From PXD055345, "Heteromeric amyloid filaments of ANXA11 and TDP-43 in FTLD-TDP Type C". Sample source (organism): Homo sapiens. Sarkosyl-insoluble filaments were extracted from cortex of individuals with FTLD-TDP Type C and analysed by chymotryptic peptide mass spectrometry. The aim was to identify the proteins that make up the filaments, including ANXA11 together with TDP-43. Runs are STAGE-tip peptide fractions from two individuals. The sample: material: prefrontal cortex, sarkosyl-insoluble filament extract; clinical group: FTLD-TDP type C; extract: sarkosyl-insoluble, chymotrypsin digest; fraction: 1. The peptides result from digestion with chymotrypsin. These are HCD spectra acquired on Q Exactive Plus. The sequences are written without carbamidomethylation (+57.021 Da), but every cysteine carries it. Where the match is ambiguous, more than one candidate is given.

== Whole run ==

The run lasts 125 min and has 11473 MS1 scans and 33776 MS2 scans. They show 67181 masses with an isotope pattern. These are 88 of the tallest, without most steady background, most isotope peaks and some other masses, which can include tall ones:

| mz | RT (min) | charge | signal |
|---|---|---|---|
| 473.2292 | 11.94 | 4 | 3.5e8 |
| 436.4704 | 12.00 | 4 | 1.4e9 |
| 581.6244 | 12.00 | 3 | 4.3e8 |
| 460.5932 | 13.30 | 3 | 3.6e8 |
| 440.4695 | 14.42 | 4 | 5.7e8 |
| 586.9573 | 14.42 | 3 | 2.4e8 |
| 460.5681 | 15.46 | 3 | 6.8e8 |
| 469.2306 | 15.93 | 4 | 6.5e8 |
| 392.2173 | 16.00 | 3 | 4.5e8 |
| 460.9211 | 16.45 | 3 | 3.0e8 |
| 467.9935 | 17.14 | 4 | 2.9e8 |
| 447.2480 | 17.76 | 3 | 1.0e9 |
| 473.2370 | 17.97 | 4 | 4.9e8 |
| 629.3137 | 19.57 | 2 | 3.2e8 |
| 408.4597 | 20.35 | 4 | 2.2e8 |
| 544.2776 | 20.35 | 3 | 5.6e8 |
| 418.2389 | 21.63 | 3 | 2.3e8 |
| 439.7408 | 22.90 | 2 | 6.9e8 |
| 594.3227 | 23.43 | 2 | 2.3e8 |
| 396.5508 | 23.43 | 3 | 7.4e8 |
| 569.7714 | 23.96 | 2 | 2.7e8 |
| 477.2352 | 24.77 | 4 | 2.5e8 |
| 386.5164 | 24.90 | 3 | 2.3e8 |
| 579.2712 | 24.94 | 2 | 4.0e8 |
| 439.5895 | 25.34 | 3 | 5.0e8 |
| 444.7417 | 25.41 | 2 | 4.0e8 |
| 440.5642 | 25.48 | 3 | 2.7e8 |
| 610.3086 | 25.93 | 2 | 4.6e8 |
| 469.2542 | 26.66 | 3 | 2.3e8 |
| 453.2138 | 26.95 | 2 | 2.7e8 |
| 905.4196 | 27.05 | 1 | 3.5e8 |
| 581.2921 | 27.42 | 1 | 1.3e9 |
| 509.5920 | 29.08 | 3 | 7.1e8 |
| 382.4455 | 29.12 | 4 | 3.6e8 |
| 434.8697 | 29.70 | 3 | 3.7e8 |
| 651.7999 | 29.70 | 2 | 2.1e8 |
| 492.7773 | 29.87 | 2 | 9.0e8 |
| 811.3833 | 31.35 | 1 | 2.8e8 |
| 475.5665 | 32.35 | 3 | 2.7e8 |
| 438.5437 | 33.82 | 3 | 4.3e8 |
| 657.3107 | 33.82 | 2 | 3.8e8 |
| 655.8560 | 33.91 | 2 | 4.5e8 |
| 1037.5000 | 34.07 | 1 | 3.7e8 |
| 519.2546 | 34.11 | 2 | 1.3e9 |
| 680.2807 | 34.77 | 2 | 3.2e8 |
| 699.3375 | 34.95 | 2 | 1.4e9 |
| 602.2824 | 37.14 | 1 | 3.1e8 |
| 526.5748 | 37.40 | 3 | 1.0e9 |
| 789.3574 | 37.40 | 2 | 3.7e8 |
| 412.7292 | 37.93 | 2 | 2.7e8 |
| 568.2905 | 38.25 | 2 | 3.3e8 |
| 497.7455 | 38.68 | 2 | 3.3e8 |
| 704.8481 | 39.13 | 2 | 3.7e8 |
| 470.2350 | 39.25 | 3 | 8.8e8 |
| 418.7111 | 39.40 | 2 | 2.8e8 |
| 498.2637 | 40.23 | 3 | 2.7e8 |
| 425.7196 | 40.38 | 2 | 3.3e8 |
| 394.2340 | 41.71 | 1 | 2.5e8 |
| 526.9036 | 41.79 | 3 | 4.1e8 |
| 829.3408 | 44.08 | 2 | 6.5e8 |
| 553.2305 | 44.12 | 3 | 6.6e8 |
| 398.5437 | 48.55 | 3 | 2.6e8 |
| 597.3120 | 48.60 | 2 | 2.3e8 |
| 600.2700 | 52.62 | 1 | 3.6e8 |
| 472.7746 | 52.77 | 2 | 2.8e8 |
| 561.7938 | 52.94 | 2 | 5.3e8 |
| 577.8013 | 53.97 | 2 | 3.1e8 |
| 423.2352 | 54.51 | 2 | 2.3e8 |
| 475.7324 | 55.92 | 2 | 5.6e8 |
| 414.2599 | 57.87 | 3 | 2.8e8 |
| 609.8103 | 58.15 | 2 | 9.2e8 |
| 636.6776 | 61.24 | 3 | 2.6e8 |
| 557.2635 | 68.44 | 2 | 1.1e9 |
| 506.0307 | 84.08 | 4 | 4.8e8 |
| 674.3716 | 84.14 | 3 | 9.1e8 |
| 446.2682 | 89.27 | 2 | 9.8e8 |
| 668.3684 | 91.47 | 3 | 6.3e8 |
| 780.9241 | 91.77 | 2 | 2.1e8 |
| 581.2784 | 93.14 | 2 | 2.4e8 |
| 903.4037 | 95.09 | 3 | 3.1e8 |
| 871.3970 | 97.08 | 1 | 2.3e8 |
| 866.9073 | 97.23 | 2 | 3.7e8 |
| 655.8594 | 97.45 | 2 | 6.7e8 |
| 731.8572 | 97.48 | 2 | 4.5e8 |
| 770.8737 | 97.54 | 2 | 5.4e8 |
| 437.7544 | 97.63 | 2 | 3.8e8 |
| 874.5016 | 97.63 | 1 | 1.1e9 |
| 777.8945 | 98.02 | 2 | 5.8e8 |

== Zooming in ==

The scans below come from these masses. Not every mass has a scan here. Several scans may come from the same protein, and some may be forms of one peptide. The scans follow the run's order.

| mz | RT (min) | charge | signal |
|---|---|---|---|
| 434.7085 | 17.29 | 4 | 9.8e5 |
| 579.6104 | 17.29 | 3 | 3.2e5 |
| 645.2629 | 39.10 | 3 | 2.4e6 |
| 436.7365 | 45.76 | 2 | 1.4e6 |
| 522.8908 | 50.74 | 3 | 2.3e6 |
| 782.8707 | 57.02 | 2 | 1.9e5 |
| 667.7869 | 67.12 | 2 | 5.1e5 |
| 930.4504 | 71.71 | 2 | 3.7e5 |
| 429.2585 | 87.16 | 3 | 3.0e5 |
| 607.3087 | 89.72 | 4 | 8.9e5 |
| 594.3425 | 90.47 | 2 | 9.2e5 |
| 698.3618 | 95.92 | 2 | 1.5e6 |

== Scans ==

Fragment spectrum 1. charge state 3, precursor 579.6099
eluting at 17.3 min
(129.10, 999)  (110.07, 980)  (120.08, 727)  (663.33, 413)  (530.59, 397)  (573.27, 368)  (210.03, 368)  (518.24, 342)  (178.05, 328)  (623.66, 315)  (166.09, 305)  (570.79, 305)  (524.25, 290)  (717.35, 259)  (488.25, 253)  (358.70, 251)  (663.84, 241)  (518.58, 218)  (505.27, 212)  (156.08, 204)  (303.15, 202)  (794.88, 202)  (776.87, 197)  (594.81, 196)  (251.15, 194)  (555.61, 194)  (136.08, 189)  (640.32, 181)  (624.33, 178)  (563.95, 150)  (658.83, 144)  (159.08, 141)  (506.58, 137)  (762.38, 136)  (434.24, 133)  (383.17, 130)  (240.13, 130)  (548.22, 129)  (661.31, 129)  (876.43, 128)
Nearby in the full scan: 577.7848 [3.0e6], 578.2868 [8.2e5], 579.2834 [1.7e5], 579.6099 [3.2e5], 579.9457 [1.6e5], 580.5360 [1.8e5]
Hits:
1) ASDHHLTEEERKHF as its M+1 isotope (high)
Source protein: Trafficking protein particle complex subunit 10 (TRAPPC10, P48553)
Ions assigned: 110.07 (Imm-H), 120.08 (Imm-F), 159.08 (b2), 166.09 (y1), 303.15 (y2), 358.70 (y5 2+), 488.25 (y11 3+), 548.22 (b5), 573.27 (prec-H2O 3+), 594.81 (y9 2+), 661.31 (b6), 663.33 (y10 2+), 717.35 (b12 2+), 776.87 (b13-H2O 2+)

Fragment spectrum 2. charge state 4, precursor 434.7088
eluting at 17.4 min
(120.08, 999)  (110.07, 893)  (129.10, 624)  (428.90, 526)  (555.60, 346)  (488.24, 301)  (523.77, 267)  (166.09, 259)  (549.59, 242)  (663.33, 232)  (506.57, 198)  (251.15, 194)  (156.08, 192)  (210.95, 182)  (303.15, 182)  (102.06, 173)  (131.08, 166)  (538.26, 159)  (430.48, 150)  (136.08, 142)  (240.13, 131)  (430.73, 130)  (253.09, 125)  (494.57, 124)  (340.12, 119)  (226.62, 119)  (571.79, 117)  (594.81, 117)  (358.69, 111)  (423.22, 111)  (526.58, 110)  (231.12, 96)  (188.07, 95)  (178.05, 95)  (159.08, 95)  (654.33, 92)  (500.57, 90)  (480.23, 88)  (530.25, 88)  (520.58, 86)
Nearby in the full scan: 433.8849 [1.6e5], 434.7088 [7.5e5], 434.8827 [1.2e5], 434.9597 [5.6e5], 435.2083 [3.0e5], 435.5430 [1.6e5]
Hits:
1) ASDHHLTEEERKHF (high)
Source protein: Trafficking protein particle complex subunit 10 (TRAPPC10, P48553)
Ions assigned: 102.06 (Imm-E), 110.07 (Imm-H), 120.08 (Imm-F), 131.08 (a2), 159.08 (b2), 166.09 (y1), 251.15 (int HL), 253.09 (int DH), 303.15 (y2), 340.12 (int SDH), 358.69 (y5 2+), 488.24 (y11 3+), 526.58 (y12 3+), 538.26 (y8 2+), 555.60 (y13 3+), 594.81 (y9 2+), 654.33 (y10-H2O 2+), 663.33 (y10 2+)

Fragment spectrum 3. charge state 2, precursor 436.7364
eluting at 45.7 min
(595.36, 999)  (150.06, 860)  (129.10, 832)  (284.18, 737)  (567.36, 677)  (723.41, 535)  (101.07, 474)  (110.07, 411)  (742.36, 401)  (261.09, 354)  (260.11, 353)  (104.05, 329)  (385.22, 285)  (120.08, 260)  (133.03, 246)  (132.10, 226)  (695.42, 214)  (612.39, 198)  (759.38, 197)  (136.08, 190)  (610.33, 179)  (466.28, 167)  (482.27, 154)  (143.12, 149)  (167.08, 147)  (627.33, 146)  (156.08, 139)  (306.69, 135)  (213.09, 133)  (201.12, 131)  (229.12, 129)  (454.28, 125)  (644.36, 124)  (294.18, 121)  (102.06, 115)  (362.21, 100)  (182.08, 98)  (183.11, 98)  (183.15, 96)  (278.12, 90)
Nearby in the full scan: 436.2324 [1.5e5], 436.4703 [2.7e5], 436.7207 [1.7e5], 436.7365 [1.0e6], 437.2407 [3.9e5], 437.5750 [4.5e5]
Hits:
1) LDRPIQM (high)
Source protein: Lipopolysaccharide-induced tumor necrosis factor-alpha factor (LITAF, Q99732)
Ions assigned: 101.07 (Imm-Q), 104.05 (Imm-M), 150.06 (y1), 201.12 (a2), 229.12 (b2), 260.11 (y2-H2O), 261.09 (y2-NH3), 278.12 (y2), 362.21 (b6 2+), 385.22 (b3), 454.28 (a4), 482.27 (b4), 567.36 (a5), 595.36 (b5), 627.33 (y5-NH3), 644.36 (y5), 695.42 (a6), 723.41 (b6), 742.36 (y6-NH3), 759.38 (y6)

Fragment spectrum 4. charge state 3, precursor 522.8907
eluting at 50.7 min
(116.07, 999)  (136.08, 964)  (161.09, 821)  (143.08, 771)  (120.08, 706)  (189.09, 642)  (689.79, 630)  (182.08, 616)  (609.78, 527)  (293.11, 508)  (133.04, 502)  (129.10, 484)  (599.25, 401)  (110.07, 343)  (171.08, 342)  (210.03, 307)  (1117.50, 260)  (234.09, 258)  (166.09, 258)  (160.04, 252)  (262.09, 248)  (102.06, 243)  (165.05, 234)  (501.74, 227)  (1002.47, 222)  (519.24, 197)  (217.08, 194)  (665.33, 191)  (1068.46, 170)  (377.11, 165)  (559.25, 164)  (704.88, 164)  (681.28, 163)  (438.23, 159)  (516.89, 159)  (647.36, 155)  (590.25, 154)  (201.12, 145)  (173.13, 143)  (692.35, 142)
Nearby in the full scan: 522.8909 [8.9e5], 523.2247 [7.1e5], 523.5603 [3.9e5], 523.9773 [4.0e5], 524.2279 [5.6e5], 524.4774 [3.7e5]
Hits:
1) STCTDFERMKEY (fairly high)
Source protein: Auxilin (DNAJC6, O75061)
Ions assigned: 102.06 (Imm-E), 120.08 (Imm-F), 133.04 (Imm-C(cam)), 136.08 (Imm-Y), 161.09 (a2), 171.08 (b2-H2O), 182.08 (y1), 189.09 (b2), 217.08 (int TD), 234.09 (int TC-CO), 262.09 (int TC), 293.11 (y2-H2O), 377.11 (int CTD), 501.74 (y7 2+), 516.89 (prec-H2O 3+), 559.25 (y8 2+), 609.78 (y9 2+), 681.28 (y10-NH3 2+), 689.79 (y10 2+), 1002.47 (y7), 1117.50 (y8)

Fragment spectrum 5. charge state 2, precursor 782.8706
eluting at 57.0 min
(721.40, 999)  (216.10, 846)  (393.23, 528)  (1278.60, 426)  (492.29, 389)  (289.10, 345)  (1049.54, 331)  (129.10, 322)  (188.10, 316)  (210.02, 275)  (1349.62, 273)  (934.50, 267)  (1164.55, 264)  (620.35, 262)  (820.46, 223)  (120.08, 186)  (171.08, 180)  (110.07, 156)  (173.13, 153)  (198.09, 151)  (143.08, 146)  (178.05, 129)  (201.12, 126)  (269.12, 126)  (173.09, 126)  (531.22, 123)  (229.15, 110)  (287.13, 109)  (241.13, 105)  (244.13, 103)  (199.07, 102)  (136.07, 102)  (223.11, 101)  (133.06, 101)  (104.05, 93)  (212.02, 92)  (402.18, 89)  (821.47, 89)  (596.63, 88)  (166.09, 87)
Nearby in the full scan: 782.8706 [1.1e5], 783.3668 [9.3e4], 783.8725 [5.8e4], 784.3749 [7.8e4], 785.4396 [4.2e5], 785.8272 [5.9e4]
Hits:
1) NTANDDNVTQVRAF (high)
Source protein: Catalase (CAT, P04040)
Ions assigned: 120.08 (Imm-F), 166.09 (y1), 173.09 (int TA), 173.13 (int VT-CO), 188.10 (a2), 198.09 (b2-H2O), 199.07 (b2-NH3), 201.12 (int VT), 216.10 (b2), 269.12 (b3-H2O), 287.13 (b3), 393.23 (y3), 492.29 (y4), 620.35 (y5), 721.40 (y6), 820.46 (y7), 934.50 (y8), 1049.54 (y9), 1164.55 (y10), 1278.60 (y11), 1349.62 (y12)

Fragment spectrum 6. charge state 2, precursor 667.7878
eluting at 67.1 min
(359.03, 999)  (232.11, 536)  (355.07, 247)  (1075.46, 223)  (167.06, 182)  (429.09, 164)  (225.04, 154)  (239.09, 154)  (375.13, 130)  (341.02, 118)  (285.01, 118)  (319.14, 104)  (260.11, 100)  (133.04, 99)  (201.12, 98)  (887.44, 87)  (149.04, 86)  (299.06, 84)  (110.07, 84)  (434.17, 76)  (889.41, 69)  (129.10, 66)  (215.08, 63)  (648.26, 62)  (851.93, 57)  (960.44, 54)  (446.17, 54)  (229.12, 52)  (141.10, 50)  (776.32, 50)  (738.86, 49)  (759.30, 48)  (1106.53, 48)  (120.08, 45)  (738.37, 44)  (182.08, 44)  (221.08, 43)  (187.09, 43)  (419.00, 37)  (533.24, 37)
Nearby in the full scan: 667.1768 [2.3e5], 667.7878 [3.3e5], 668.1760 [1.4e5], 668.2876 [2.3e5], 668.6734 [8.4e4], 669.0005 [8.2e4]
Hits:
1) CVDALQDVDHY (high)
Source protein: Lipopolysaccharide-induced tumor necrosis factor-alpha factor (LITAF, Q99732)
Ions assigned: 110.07 (Imm-H), 133.04 (a1), 182.08 (y1), 232.11 (a2), 260.11 (b2), 319.14 (y2), 375.13 (b3), 434.17 (y3), 446.17 (b4), 533.24 (y4), 648.26 (y5), 759.30 (y6-NH3), 776.32 (y6), 889.41 (y7), 960.44 (y8), 1075.46 (y9)

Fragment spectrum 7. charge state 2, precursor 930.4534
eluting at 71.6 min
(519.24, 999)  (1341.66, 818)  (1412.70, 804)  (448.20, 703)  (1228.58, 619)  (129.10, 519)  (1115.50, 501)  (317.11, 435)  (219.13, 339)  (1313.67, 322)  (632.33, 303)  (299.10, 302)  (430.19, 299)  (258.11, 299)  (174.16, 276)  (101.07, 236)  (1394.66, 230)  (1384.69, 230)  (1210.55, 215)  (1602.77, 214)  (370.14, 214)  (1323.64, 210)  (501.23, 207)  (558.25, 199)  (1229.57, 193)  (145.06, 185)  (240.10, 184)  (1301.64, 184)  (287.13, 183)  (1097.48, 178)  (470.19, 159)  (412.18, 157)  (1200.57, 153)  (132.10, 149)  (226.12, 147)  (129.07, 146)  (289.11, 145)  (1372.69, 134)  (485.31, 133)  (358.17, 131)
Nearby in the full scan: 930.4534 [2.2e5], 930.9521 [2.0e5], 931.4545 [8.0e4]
Hits:
1) EQTEAAAREEILAN[+0.9840]GGSL (medium)
Source protein: Alkyldihydroxyacetonephosphate synthase, peroxisomal (AGPS, O00116), if the peptide is right
Ions assigned: 101.07 (Imm-Q), 132.10 (y1), 145.06 (int GS), 219.13 (y2), 240.10 (b2-H2O), 258.11 (b2), 317.11 (int N[+0.9840]GGS), 430.19 (y5-H2O), 448.20 (y5), 470.19 (b4-H2O), 501.23 (y6-H2O), 519.24 (y6), 558.25 (b10 2+), 632.33 (y7), 1097.48 (b10-H2O), 1115.50 (b10), 1228.58 (b11), 1313.67 (a12), 1341.66 (b12), 1412.70 (b13)

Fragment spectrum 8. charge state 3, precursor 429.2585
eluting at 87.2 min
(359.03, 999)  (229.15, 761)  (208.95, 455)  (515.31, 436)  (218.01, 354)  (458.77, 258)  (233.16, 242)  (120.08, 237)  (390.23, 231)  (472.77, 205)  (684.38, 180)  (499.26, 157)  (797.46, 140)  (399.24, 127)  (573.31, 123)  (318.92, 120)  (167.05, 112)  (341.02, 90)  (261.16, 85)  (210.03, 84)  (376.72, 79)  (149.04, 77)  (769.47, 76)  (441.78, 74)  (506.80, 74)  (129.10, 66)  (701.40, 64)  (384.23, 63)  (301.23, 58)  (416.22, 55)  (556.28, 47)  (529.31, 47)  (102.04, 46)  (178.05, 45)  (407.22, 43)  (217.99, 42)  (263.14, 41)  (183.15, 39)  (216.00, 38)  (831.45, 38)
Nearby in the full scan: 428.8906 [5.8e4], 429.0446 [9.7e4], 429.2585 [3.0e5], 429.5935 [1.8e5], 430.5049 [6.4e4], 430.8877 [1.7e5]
Hits:
1) RVQDGKIFIPL (high)
Source protein: Auxilin (DNAJC6, O75061)
Ions assigned: 120.08 (b2-NH3 2+), 229.15 (y2), 384.23 (b3), 390.23 (b7-H2O 2+), 399.24 (b7 2+), 472.77 (b8 2+), 499.26 (b4), 529.31 (b9 2+), 556.28 (b5), 684.38 (b6), 769.47 (a7), 797.46 (b7)

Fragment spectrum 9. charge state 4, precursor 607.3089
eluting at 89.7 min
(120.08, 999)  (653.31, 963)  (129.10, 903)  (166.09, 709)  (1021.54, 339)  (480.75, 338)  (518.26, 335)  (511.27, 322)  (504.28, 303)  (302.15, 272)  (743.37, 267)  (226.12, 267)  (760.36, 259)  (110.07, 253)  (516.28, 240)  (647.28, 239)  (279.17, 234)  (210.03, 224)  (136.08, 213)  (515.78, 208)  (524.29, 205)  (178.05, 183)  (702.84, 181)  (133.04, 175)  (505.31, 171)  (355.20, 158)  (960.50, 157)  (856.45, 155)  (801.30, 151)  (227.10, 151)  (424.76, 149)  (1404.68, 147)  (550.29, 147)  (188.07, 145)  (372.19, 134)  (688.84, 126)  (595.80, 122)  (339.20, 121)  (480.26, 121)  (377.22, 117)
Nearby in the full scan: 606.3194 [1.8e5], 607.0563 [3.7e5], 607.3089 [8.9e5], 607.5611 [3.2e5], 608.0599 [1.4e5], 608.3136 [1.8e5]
Hits:
1) KFTKPELDACDVPEKYPQLF as its M+1 isotope (high)
Source protein: Auxilin (DNAJC6, O75061)
Ions assigned: 120.08 (Imm-F), 133.04 (Imm-C(cam)), 136.08 (Imm-Y), 166.09 (y1), 226.12 (int PQ), 279.17 (y2), 339.20 (int PQL), 355.20 (int KPE), 377.22 (b3), 480.26 (b8 2+), 504.28 (y4), 505.31 (b4), 511.27 (y8 2+), 515.78 (b9 2+), 516.28 (b9 2+ 13C), 518.26 (int PEKY), 595.80 (b10 2+), 653.31 (b11 2+), 702.84 (b12 2+), 743.37 (int PEKYPQ), 1021.54 (y8), 1404.68 (b12)

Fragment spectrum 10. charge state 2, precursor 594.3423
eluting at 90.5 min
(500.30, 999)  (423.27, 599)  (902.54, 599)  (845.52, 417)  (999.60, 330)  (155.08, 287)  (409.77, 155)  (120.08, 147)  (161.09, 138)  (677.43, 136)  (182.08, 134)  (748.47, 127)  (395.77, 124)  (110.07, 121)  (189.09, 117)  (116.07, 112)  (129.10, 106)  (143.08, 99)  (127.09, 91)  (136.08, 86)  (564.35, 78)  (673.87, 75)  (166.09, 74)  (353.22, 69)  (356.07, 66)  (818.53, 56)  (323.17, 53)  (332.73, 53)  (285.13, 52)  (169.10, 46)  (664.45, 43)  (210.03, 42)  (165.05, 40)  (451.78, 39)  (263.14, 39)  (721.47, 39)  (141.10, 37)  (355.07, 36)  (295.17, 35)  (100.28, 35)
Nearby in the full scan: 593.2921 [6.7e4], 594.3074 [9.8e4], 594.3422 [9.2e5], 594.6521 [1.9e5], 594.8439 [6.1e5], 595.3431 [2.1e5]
Hits:
1) STPGPAIRLLY (high)
Source protein: Auxilin (DNAJC6, O75061)
Ions assigned: 127.09 (int PG-CO), 136.08 (Imm-Y), 141.10 (int PA-CO), 155.08 (int PG), 161.09 (a2), 169.10 (int PA), 182.08 (y1), 189.09 (b2), 323.17 (int PGPA), 423.27 (y7 2+), 451.78 (y8 2+), 500.30 (y9 2+), 564.35 (y4), 664.45 (int PAIRLL), 677.43 (y5), 748.47 (y6), 845.52 (y7), 902.54 (y8), 999.60 (y9)

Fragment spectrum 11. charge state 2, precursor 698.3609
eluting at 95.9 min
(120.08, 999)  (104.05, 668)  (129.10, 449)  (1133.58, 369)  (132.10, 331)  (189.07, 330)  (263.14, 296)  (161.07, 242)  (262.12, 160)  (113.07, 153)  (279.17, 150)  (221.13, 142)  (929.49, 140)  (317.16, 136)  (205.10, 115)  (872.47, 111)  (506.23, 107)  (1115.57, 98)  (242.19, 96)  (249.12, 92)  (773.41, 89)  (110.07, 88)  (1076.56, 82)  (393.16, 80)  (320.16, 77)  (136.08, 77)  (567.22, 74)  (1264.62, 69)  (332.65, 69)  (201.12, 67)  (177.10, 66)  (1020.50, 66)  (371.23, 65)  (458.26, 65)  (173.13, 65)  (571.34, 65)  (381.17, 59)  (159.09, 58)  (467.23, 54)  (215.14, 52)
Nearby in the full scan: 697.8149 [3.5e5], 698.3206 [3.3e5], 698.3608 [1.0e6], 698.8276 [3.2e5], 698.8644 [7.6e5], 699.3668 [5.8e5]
Hits:
1) LKESISDVGFGML (high)
Source protein: Alkyldihydroxyacetonephosphate synthase, peroxisomal (AGPS, O00116)
Ions assigned: 104.05 (Imm-M), 120.08 (Imm-F), 132.10 (y1), 161.07 (int GM-CO), 173.13 (int SI-CO), 177.10 (int GF-CO), 189.07 (int GM), 201.12 (int SI), 205.10 (int GF), 242.19 (b2), 262.12 (int GFG), 263.14 (y2), 320.16 (y3), 371.23 (b3), 393.16 (int GFGM), 458.26 (b4), 467.23 (y4), 571.34 (b5), 773.41 (b7), 872.47 (b8), 929.49 (b9), 1076.56 (b10), 1115.57 (b11-H2O), 1133.58 (b11), 1264.62 (b12)

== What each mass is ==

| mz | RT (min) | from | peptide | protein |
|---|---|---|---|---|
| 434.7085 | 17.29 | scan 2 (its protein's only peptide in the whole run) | ASDHHLTEEERKHF | TRAPPC10 (rests on one peptide) |
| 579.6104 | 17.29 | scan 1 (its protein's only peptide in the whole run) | ASDHHLTEEERKHF as its M+1 isotope | TRAPPC10 (rests on one peptide) |
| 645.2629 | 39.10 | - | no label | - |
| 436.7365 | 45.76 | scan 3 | LDRPIQM | LITAF |
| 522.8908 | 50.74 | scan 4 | STCTDFERMKEY | DNAJC6 |
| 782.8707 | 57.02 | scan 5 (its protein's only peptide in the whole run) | NTANDDNVTQVRAF | CAT (rests on one peptide) |
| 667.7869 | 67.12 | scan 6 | CVDALQDVDHY | LITAF |
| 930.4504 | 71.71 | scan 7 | EQTEAAAREEILAN[+0.9840]GGSL (uncertain) | AGPS, if the peptide is right |
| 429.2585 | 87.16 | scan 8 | RVQDGKIFIPL | DNAJC6 |
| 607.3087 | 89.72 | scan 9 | KFTKPELDACDVPEKYPQLF as its M+1 isotope | DNAJC6 |
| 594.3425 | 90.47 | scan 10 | STPGPAIRLLY | DNAJC6 |
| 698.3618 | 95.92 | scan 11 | LKESISDVGFGML | AGPS |

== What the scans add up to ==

- Scans 3 and 6: 2 peptides of Lipopolysaccharide-induced tumor necrosis factor-alpha factor (LITAF, Q99732). These scans cover residues 88-94 and 137-147 of its 161 residues.
- Scans 4, 8, 9 and 10: 4 peptides of Auxilin (DNAJC6, O75061). These scans cover residues 186-196, 266-288 and 338-357 of its 913 residues.